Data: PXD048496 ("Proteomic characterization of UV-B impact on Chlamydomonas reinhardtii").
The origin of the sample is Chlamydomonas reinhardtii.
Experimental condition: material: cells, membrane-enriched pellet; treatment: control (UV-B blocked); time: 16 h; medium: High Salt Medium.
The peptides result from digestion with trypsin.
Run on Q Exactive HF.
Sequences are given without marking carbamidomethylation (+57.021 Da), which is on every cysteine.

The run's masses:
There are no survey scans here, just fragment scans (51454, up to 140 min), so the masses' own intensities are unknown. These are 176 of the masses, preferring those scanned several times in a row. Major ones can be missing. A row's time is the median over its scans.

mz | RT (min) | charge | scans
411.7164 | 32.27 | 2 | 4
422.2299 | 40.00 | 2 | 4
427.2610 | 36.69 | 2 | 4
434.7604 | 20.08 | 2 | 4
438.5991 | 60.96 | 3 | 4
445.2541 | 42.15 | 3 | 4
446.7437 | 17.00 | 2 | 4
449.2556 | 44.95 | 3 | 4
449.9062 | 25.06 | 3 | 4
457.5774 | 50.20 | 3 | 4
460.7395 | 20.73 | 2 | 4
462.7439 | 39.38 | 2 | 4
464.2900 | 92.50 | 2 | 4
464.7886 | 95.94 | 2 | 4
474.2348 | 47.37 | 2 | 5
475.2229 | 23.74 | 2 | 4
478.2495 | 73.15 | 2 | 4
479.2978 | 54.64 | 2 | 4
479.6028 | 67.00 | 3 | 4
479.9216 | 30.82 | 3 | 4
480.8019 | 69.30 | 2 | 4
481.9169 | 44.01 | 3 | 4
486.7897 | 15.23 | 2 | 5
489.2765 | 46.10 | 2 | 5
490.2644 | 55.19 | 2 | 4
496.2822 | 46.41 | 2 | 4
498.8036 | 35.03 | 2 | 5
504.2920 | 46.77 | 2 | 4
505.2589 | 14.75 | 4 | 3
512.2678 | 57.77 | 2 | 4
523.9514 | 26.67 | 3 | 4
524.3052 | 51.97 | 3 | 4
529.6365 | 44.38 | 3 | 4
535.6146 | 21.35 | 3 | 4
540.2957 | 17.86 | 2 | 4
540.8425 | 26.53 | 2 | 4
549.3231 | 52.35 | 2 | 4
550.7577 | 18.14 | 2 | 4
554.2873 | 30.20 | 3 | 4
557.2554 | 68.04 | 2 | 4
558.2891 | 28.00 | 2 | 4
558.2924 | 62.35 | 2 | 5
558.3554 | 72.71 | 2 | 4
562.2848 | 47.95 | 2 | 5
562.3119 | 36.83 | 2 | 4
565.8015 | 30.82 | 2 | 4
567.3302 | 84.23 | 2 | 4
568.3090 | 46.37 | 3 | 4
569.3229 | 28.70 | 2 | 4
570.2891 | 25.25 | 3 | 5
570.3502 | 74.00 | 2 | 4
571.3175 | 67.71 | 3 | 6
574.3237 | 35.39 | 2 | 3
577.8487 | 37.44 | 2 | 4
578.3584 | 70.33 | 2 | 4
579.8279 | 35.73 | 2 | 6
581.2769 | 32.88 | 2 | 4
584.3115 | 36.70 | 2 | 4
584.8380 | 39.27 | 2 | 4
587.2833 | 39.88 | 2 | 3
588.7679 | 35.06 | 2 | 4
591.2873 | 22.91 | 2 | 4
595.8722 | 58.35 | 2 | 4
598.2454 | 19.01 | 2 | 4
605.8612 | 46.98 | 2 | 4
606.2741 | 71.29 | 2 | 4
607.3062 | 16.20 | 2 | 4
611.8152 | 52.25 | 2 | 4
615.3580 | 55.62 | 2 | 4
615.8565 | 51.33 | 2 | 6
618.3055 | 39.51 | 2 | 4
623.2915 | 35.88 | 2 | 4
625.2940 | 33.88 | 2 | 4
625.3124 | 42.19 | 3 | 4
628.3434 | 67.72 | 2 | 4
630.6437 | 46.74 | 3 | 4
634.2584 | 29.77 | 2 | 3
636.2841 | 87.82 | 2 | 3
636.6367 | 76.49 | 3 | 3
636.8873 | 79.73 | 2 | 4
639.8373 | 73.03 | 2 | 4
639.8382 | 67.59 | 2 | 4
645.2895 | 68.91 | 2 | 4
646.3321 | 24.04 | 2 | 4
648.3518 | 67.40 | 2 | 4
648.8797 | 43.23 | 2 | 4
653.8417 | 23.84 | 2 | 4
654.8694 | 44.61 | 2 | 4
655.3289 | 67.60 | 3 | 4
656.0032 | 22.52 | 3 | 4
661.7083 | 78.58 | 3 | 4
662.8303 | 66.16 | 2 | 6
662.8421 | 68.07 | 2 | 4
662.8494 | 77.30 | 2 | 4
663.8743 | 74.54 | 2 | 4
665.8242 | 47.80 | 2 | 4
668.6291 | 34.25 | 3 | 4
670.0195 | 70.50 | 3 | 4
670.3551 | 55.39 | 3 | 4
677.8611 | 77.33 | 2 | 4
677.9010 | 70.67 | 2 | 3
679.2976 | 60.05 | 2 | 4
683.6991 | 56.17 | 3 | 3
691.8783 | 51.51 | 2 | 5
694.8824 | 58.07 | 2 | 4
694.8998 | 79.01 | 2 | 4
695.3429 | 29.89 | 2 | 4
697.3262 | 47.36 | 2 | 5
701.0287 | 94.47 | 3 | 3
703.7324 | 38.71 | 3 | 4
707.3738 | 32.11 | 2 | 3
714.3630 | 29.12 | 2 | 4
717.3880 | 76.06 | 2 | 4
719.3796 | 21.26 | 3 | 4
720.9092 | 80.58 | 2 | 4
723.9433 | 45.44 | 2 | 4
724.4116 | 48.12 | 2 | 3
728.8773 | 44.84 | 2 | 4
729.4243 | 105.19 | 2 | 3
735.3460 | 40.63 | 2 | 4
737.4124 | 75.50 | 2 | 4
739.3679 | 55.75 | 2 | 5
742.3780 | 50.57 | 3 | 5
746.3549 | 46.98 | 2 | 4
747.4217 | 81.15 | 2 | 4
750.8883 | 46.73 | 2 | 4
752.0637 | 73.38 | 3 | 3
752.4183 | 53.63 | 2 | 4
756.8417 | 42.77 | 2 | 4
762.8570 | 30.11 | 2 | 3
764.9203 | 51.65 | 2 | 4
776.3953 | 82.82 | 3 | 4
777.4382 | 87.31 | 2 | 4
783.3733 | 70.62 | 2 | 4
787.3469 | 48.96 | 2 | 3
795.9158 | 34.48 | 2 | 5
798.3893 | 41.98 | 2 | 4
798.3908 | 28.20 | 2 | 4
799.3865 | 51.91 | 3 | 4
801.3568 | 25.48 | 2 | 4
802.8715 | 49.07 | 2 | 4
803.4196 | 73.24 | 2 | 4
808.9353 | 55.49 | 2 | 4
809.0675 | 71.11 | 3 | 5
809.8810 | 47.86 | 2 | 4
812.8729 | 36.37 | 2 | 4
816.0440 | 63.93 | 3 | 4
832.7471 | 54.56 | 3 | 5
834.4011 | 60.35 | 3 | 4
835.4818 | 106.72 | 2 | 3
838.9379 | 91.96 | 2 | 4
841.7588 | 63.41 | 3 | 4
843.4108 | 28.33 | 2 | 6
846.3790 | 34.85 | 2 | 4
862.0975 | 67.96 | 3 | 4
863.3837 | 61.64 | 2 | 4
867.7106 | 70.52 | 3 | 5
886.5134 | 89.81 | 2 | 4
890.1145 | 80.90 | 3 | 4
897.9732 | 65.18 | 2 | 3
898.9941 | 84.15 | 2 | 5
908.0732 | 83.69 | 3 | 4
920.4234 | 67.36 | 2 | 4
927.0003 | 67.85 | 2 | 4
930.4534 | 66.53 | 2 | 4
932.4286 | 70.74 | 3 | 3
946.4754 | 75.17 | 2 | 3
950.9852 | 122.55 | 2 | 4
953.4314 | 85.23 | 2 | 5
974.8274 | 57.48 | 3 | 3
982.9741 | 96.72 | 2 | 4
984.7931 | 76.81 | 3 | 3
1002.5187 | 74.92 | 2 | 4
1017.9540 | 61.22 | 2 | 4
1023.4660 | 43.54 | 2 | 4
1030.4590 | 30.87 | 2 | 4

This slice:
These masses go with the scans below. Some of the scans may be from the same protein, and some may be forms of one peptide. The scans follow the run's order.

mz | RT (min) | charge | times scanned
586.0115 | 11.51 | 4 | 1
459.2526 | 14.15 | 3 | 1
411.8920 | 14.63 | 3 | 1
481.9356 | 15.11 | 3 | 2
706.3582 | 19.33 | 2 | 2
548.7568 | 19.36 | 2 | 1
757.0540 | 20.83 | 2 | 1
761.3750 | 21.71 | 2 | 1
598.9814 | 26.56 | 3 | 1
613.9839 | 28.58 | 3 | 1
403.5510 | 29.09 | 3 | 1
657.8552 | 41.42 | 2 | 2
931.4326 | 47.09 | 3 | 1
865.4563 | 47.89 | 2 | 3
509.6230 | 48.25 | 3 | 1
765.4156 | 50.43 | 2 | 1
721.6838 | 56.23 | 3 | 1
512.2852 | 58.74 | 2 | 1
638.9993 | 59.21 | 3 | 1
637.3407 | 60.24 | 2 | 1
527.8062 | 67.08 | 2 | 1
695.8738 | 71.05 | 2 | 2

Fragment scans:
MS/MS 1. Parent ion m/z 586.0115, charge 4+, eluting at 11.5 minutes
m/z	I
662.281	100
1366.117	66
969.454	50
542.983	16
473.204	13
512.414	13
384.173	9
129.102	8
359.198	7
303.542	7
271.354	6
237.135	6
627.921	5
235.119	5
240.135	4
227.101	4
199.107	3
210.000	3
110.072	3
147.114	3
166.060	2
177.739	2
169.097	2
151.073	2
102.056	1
Proposed sequence: VHM(ox)EVTSAM(ox)PHEAQVPECEK (0.60); alternatively something unlisted (0.40)
Source protein: Apple domain-containing protein (CHLRE_09g397623v5, A0A2K3DEP4), if the peptide is right
Fragment ions:
147.114	y1
662.281	y5
237.135	b2
384.173	b3
129.102	y1-H2O
102.056	Imm-E
110.072	Imm-H

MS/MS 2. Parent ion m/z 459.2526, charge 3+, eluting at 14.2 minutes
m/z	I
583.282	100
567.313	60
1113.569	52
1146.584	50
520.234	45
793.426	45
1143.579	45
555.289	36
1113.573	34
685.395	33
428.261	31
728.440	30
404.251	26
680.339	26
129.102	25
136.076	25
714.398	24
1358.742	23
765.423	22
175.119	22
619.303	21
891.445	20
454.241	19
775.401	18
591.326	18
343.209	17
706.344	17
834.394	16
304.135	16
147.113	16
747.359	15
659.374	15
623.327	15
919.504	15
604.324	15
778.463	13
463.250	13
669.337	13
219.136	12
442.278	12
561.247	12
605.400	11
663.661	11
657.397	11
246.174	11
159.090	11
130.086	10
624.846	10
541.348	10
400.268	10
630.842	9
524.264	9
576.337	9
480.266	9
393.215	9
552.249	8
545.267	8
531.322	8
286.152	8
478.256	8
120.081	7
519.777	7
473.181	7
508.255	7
Proposed sequence: RSAILSGAVDTER at M+1 (0.99)
Source protein: RRM domain-containing protein (CHLRE_16g659150v5, A0A2K3CTF1)
Fragment ions:
175.119	y1
520.234	y4
619.303	y5
747.359	y7
834.394	y8
428.261	b4
541.348	b5
685.395	b7
343.209	b7++
286.152	y2-H2O
1113.573	y11-H2O
400.268	a4

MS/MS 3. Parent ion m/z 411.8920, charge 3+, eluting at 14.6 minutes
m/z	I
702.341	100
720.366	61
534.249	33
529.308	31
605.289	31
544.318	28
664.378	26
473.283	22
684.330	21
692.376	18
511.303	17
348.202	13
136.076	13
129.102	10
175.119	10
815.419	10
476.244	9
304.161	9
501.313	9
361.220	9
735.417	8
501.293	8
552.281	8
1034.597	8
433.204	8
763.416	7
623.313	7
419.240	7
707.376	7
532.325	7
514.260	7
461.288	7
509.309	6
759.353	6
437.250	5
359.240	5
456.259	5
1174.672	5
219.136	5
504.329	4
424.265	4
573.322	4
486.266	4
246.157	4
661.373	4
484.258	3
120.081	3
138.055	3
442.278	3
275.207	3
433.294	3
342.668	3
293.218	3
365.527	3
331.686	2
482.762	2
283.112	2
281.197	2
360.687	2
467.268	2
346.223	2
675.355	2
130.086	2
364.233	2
Proposed sequence: APLHIPATEER (0.99)
Source protein: Bifunctional lysine-specific demethylase and histidyl-hydroxylase (CHLRE_07g356600v5, A0A2K3DLP9)
Fragment ions:
175.119	y1
304.161	y2
433.204	y3
534.249	y4
605.289	y5
702.341	y6
815.419	y7
419.240	b4
532.325	b5
684.330	y6-H2O
342.668	y6-H2O++
504.329	a5
348.202	internal-PLH
364.233	internal-LHI
461.288	internal-PLHI

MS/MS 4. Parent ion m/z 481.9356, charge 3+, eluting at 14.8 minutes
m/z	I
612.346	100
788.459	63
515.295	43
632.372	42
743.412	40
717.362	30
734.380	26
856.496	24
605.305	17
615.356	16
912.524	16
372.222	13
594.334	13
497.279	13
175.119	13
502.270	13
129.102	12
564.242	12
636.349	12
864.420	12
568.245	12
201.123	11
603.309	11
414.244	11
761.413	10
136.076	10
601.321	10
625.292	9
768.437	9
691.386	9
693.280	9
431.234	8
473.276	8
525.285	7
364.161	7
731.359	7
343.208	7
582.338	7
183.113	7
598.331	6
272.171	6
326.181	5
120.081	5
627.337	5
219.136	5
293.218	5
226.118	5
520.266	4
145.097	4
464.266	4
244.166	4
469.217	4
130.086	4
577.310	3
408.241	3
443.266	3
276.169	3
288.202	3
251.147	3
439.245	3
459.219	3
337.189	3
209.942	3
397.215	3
Proposed sequence: FKELTAAAPTAPAR (0.98)
Source protein: ATPase (CHLRE_14g619350v5, A0A2K3CXV0)
Fragment ions:
175.119	y1
343.208	y3
414.244	y4
515.295	y5
612.346	y6
276.169	b2
761.413	b7
326.181	y3-NH3
397.215	y4-NH3
497.279	y5-H2O
594.334	y6-H2O
743.412	b7-H2O
120.081	Imm-F

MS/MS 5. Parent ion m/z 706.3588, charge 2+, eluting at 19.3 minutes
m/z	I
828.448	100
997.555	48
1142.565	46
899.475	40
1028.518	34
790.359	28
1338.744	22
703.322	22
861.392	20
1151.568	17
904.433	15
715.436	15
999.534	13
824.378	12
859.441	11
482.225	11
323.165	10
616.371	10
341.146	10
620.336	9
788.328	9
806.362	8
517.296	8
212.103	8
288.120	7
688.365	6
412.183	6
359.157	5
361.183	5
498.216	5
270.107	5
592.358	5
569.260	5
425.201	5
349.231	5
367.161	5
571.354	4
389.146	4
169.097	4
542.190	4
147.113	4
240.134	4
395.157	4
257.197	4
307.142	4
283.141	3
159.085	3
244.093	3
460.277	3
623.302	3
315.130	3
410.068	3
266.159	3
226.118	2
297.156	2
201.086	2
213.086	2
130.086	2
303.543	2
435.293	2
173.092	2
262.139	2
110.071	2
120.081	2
Proposed sequence: TAPNEAPDVGELAK (0.99)
Source protein: 182392m (182392m, D5LAY7)
Fragment ions:
147.113	y1
460.277	y4
517.296	y5
616.371	y6
828.448	y8
899.475	y9
1028.518	y10
1142.565	y11
173.092	b2
130.086	y1-NH3
367.161	b4-NH3
283.141	internal-APN
315.130	internal-NEA
341.146	internal-PNE
412.183	internal-APNE
498.216	internal-PDVGE

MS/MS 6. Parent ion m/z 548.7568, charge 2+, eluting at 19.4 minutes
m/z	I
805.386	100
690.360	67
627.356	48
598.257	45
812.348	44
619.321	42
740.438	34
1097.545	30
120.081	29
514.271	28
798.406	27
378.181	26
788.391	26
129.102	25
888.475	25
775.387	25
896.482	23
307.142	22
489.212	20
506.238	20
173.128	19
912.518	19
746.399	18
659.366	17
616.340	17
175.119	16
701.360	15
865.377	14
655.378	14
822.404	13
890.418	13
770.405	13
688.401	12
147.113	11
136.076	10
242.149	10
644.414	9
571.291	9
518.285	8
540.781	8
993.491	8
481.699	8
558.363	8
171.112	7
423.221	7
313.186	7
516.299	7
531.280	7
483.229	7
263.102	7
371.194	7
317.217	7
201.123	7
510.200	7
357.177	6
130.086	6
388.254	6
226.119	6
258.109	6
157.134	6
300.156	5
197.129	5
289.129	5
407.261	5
Proposed sequence: SGFDALQACK (0.99)
Source protein: Apple domain-containing protein (CHLRE_09g397623v5, A0A2K3DEP4)
Fragment ions:
147.113	y1
307.142	y2
378.181	y3
506.238	y4
619.321	y5
690.360	y6
805.386	y7
129.102	y1-H2O
130.086	y1-NH3
489.212	y4-NH3
300.156	internal-DAL
313.186	internal-ALQ
120.081	Imm-F

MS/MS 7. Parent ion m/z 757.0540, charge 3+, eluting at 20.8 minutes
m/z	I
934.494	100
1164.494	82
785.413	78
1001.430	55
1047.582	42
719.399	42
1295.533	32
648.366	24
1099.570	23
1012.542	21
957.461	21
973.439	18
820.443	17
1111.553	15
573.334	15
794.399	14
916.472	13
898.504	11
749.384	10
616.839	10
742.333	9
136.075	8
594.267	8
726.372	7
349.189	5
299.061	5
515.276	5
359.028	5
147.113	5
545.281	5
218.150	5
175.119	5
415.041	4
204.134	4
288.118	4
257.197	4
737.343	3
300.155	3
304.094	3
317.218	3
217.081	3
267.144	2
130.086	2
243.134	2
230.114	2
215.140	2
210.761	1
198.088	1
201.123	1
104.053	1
Proposed sequence: ACNKVQAGGAYTLNTASSVTVR at M+1 (0.90)
Source protein: Uncharacterized protein (CHLRE_06g257150v5, A8HY08)
Fragment ions:
175.119	y1
648.366	y6
719.399	y7
820.443	y8
934.494	y9
1047.582	y10
957.461	b10
916.472	y9-H2O
136.075	Imm-Y

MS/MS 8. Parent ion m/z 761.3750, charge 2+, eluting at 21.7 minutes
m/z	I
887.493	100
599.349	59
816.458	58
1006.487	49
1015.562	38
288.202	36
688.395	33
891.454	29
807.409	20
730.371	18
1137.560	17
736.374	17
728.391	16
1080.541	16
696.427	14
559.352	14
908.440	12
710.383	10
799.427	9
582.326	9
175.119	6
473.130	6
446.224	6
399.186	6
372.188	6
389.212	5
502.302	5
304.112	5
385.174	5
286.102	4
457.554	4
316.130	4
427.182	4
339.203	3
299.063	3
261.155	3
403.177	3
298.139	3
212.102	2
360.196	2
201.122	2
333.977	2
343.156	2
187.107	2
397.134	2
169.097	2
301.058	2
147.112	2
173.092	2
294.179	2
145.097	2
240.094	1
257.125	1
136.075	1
Proposed sequence: VSESLDYEPIQNK (0.99)
Source protein: Chloride channel protein (CHLRE_17g729450v5, A0A2K3CQV9)
Fragment ions:
147.112	y1
261.155	y2
389.212	y3
502.302	y4
599.349	y5
728.391	y6
891.454	y7
446.224	y7++
1006.487	y8
187.107	b2
403.177	b4
372.188	y3-NH3
582.326	y5-NH3
710.383	y6-H2O
169.097	b2-H2O
298.139	b3-H2O
385.174	b4-H2O
286.102	internal-SES-H2O
304.112	internal-SES
339.203	internal-PIQ
136.075	Imm-Y

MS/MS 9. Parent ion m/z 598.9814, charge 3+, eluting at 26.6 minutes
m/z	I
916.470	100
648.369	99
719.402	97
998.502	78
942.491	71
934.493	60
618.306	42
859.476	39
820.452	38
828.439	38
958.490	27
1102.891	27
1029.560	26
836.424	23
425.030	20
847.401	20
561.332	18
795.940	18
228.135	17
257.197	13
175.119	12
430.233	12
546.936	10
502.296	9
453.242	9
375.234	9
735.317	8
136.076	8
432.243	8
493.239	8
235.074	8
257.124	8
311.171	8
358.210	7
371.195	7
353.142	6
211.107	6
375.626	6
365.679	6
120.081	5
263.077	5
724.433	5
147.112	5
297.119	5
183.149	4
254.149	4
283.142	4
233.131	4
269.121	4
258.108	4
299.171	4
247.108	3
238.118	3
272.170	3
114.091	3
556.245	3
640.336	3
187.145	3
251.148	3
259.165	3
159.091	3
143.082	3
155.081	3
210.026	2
Proposed sequence: VQAGGAYTLNTASSVTVR (0.99)
Source protein: Uncharacterized protein (CHLRE_06g257150v5, A8HY08)
Fragment ions:
175.119	y1
375.234	y3
561.332	y5
648.369	y6
719.402	y7
820.452	y8
934.493	y9
228.135	b2
299.171	b3
358.210	y3-NH3
1029.560	y10-H2O
211.107	b2-NH3
257.124	internal-QAG
136.076	Imm-Y

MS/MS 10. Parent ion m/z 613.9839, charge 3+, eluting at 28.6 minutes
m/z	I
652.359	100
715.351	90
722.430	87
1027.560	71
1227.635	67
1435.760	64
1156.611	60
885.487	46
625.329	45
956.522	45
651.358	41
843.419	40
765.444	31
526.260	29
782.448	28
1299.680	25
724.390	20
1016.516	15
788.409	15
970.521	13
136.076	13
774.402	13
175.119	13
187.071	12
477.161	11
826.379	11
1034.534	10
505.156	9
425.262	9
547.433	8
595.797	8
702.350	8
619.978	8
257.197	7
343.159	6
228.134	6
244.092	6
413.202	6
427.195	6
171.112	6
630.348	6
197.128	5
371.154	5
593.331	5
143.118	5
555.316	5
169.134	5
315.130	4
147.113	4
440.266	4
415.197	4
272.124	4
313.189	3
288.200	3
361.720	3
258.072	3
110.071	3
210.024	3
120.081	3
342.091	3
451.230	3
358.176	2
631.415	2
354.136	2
Proposed sequence: VAGADGAAAEAAYPHSLLR (0.99)
Source protein: COP9 signalosome complex subunit 6 (CHLRE_11g467647v5, Q2MJW1)
Fragment ions:
175.119	y1
288.200	y2
313.189	y5++
722.430	y6
361.720	y6++
885.487	y7
956.522	y8
1027.560	y9
1156.611	y10
1227.635	y11
171.112	b2
228.134	b3
143.118	a2
244.092	internal-GAD
272.124	internal-AAE
315.130	internal-AGAD
343.159	internal-AAAE
110.071	Imm-H
136.076	Imm-Y

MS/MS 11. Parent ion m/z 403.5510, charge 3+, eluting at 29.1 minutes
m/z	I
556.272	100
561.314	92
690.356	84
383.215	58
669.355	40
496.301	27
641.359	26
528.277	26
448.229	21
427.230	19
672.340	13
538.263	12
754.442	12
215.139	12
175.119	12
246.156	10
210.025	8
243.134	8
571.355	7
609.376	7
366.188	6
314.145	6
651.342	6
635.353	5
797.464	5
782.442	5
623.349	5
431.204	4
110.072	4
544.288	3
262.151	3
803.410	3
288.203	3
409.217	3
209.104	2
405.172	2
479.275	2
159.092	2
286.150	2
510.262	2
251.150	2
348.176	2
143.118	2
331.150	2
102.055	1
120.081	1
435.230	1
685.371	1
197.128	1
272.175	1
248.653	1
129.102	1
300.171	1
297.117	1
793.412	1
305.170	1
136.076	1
Proposed sequence: TLFGAAERTSR (0.50); alternatively something unlisted (0.50)
Source protein: C-type lectin domain-containing protein (CHLRE_01g024750v5, A0A2K3E6C5), if the peptide is right
Fragment ions:
175.119	y1
262.151	y2
215.139	b2
251.150	y4-H2O++
197.128	b2-H2O
672.340	b7-H2O
102.055	Imm-E
120.081	Imm-F

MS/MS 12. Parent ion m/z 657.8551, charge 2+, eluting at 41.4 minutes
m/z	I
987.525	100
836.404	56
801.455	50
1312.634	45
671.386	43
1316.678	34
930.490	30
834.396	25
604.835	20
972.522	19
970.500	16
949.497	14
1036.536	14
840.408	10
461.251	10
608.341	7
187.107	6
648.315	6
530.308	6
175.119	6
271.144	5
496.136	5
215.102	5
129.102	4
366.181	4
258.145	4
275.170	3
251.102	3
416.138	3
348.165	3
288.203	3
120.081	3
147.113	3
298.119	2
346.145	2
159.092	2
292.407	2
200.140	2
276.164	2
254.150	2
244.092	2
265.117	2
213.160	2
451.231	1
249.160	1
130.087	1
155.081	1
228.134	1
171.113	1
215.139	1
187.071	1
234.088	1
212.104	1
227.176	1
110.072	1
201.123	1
Proposed sequence: DVLGEGTLNQLR (0.99)
Source protein: 182392m (182392m, D5LAY7)
Fragment ions:
175.119	y1
288.203	y2
530.308	y4
801.455	y7
930.490	y8
987.525	y9
215.102	b2
970.500	y9-NH3
187.107	a2
244.092	internal-GEG

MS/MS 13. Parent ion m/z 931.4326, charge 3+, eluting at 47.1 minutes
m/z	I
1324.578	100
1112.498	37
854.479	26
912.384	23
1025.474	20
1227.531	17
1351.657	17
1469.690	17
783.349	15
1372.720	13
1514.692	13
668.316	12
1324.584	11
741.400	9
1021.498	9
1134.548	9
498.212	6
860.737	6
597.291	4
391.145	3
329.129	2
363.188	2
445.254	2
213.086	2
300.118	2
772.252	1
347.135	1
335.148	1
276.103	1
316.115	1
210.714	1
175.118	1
Proposed sequence: LPPHPAQLPDSGEEPDSLEDAVYCR (0.99)
Source protein: Bifunctional lysine-specific demethylase and histidyl-hydroxylase (CHLRE_07g356600v5, A0A2K3DLP9)
Fragment ions:
175.118	y1
335.148	y2
498.212	y3
668.316	y5
783.349	y6
912.384	y7
1025.474	y8
1112.498	y9
1227.531	y10
1324.584	y11
445.254	b4
741.400	b7
854.479	b8
213.086	internal-PD
300.118	internal-PDS
316.115	internal-GEE

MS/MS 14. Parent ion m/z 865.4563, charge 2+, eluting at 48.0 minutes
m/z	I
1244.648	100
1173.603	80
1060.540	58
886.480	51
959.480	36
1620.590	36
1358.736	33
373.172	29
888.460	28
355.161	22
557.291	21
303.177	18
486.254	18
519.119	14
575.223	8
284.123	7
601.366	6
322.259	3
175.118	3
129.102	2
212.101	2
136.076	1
Proposed sequence: (fo)-TATALALTAVKNEDQR (0.80); alternatively something unlisted (0.20)
Source protein: 60S ribosomal protein L7a (CHLRE_12g529651v5, A0A2K3D4Q4), if the peptide is right
Fragment ions:
175.118	y1
303.177	y2
888.460	y7
959.480	y8
1060.540	y9
1173.603	y10
1244.648	y11
373.172	b4
486.254	b5
557.291	b6
284.123	b3-H2O
355.161	b4-H2O

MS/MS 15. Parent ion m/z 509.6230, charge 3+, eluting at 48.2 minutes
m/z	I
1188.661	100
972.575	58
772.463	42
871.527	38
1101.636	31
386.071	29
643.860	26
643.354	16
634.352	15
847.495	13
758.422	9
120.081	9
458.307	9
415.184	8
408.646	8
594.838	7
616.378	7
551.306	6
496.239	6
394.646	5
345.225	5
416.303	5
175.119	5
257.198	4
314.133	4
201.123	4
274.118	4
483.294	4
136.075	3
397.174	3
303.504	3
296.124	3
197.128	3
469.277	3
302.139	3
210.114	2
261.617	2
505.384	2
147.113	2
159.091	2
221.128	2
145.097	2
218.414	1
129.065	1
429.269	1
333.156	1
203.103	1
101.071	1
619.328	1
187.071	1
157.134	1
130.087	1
Proposed sequence: GALPSETVENLLRK (0.99)
Source protein: 30S ribosomal protein S16, chloroplastic (CHLRE_12g494450v5, A8JDN8)
Fragment ions:
147.113	y1
416.303	y3
772.463	y6
871.527	y7
972.575	y8
1101.636	y9
551.306	y9++
1188.661	y10
594.838	y10++
643.354	y11++
129.065	b2
130.087	y1-NH3
634.352	y11-H2O++
101.071	a2
201.123	internal-TV
296.124	internal-PSE-H2O
314.133	internal-PSE

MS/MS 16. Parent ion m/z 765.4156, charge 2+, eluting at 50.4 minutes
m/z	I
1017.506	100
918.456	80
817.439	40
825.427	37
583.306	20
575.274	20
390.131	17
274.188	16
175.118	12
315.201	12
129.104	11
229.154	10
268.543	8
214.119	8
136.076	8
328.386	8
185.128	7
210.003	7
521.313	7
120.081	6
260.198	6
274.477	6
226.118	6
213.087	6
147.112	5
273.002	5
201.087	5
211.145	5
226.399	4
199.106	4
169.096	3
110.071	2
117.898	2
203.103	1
Proposed sequence: IAATGVVTELDADVR (0.50); alternatively something unlisted (0.50)
Source protein: Bms1-type G domain-containing protein (CHLRE_10g445600v5, A0A2K3DAU6), if the peptide is right
Fragment ions:
175.118	y1
274.188	y2
575.274	y5
918.456	y8
1017.506	y9
185.128	b2

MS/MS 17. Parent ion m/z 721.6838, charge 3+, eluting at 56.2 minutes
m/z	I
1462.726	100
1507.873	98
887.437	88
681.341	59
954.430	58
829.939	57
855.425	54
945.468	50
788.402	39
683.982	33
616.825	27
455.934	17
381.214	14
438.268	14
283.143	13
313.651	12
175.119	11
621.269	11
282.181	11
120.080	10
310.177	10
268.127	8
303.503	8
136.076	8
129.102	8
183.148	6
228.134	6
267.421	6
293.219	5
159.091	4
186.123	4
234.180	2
Proposed sequence: LPDDM(ox)LTENDEVRLPFSR (0.90)
Source protein: ATP-dependent Clp protease proteolytic subunit (CHLRE_07g331500v5, A8IH07)
Fragment ions:
175.119	y1
310.177	y5++
616.825	y10++
681.341	y11++
1462.726	y12
788.402	y13++
183.148	a2
120.080	Imm-F

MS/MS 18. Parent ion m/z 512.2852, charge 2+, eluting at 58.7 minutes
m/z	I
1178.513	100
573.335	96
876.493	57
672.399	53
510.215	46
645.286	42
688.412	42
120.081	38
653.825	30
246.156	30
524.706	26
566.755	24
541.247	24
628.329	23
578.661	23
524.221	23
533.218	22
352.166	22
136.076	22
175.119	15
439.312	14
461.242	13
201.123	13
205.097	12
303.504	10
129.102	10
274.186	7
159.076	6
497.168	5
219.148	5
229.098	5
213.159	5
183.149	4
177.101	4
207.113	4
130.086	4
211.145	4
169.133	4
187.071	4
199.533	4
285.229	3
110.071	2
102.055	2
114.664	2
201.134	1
Proposed sequence: FGFVLVDAR (0.99)
Source protein: Ketoreductase domain-containing protein (CHLRE_10g442200v5, A8II92)
Fragment ions:
175.119	y1
246.156	y2
573.335	y5
672.399	y6
876.493	y8
205.097	b2
352.166	b3
177.101	a2
120.081	Imm-F

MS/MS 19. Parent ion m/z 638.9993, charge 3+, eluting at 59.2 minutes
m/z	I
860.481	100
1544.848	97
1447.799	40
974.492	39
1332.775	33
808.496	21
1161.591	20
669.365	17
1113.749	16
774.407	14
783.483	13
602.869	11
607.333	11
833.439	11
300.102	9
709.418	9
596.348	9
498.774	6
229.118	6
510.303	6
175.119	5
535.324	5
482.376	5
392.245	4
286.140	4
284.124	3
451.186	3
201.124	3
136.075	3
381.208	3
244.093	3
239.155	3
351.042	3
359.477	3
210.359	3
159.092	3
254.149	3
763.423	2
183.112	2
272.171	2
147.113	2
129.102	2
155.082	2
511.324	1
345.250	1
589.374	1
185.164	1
Proposed sequence: (pyro)-QGMAPDALEHVPLELRR (0.90)
Source protein: Bifunctional lysine-specific demethylase and histidyl-hydroxylase (CHLRE_07g356600v5, A0A2K3DLP9)
Fragment ions:
175.119	y1
783.483	y6
392.245	y6++
1332.775	y11
1447.799	y12
1544.848	y13
300.102	b3
284.124	internal-APD

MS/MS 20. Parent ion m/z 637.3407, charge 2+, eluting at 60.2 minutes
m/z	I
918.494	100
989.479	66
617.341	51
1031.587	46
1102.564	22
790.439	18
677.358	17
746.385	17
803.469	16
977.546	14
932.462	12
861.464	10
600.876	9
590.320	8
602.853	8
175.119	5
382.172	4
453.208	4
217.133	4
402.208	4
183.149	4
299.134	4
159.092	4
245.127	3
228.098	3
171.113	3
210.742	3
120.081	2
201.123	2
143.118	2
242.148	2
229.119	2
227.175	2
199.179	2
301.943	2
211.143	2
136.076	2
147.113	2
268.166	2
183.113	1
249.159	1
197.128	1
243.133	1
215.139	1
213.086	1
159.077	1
Proposed sequence: AVLGWEPTPFR at M+1 (0.99)
Source protein: Ketoreductase domain-containing protein (CHLRE_10g442200v5, A8II92)
Fragment ions:
175.119	y1
617.341	y5
746.385	y6
932.462	y7
989.479	y8
1102.564	y9
171.113	b2
402.208	y3-NH3
143.118	a2
120.081	Imm-F
159.092	Imm-W

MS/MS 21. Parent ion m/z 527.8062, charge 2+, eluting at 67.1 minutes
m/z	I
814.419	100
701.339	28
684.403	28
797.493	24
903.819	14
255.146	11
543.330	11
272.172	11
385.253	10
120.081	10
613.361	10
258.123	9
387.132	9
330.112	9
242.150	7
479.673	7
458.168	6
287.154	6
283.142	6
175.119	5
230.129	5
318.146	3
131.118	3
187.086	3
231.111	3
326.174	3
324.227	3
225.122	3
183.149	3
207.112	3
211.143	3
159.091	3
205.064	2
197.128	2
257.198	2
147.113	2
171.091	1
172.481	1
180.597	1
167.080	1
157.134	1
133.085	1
Proposed sequence: AWIALDLPR (0.99)
Source protein: Bms1-type G domain-containing protein (CHLRE_10g445600v5, A0A2K3DAU6)
Fragment ions:
175.119	y1
272.172	y2
385.253	y3
613.361	y5
684.403	y6
797.493	y7
258.123	b2
255.146	y2-NH3
230.129	a2
159.091	Imm-W

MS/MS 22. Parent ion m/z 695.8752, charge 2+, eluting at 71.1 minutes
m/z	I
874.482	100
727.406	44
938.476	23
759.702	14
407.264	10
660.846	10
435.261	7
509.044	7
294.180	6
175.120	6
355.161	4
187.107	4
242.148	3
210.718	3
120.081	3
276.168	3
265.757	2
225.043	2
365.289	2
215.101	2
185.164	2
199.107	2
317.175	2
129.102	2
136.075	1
Proposed sequence: unassigned

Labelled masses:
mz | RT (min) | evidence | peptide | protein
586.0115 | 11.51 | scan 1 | VHM(ox)EVTSAM(ox)PHEAQVPECEK (uncertain) | Apple domain-containing protein (A0A2K3DEP4), if the peptide is right
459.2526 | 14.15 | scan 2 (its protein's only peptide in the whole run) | RSAILSGAVDTER at M+1 | RRM domain-containing protein (A0A2K3CTF1) (rests on one peptide)
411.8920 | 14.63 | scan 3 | APLHIPATEER | Bifunctional lysine-specific demethylase and histidyl-hydroxylase (A0A2K3DLP9)
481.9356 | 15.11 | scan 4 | FKELTAAAPTAPAR | ATPase (A0A2K3CXV0)
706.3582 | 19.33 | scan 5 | TAPNEAPDVGELAK | 182392m (D5LAY7)
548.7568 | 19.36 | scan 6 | SGFDALQACK | Apple domain-containing protein (A0A2K3DEP4)
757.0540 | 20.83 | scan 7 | ACNKVQAGGAYTLNTASSVTVR at M+1 | Uncharacterized protein (A8HY08)
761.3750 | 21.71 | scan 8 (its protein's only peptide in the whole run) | VSESLDYEPIQNK | Chloride channel protein (A0A2K3CQV9) (rests on one peptide)
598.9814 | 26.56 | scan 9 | VQAGGAYTLNTASSVTVR | Uncharacterized protein (A8HY08)
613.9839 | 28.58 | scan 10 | VAGADGAAAEAAYPHSLLR | COP9 signalosome complex subunit 6 (Q2MJW1)
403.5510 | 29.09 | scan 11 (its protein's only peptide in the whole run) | TLFGAAERTSR (uncertain) | C-type lectin domain-containing protein (A0A2K3E6C5), if the peptide is right (rests on one peptide)
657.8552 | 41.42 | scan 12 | DVLGEGTLNQLR | 182392m (D5LAY7)
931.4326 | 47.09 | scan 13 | LPPHPAQLPDSGEEPDSLEDAVYCR | Bifunctional lysine-specific demethylase and histidyl-hydroxylase (A0A2K3DLP9)
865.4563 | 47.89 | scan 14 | (fo)-TATALALTAVKNEDQR (uncertain) | 60S ribosomal protein L7a (A0A2K3D4Q4), if the peptide is right
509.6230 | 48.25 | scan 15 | GALPSETVENLLRK | 30S ribosomal protein S16, chloroplastic (A8JDN8)
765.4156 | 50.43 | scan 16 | IAATGVVTELDADVR (uncertain) | Bms1-type G domain-containing protein (A0A2K3DAU6), if the peptide is right
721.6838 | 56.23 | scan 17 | LPDDM(ox)LTENDEVRLPFSR | ATP-dependent Clp protease proteolytic subunit (A8IH07)
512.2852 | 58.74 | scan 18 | FGFVLVDAR | Ketoreductase domain-containing protein (A8II92)
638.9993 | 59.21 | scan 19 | (pyro)-QGMAPDALEHVPLELRR | Bifunctional lysine-specific demethylase and histidyl-hydroxylase (A0A2K3DLP9)
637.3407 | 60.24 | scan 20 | AVLGWEPTPFR at M+1 | Ketoreductase domain-containing protein (A8II92)
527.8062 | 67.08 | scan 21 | AWIALDLPR | Bms1-type G domain-containing protein (A0A2K3DAU6)
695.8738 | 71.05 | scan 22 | unlabelled | -

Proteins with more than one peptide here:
- Scans 3, 13 and 19: 3 peptides of Bifunctional lysine-specific demethylase and histidyl-hydroxylase (CHLRE_07g356600v5, A0A2K3DLP9). These scans cover residues 78-88, 324-340 and 410-434 of its 774 residues.
- Scans 5 and 12: 2 peptides of 182392m (182392m, D5LAY7). These scans cover residues 48-61 and 77-88 of its 139 residues.
- Scans 7 and 9: 2 peptides of Uncharacterized protein (CHLRE_06g257150v5, A8HY08). These scans cover residues 59-80 of its 92 residues.
- Scans 18 and 20: 2 peptides of Ketoreductase domain-containing protein (CHLRE_10g442200v5, A8II92). These scans cover residues 390-398 and 420-430 of its 465 residues.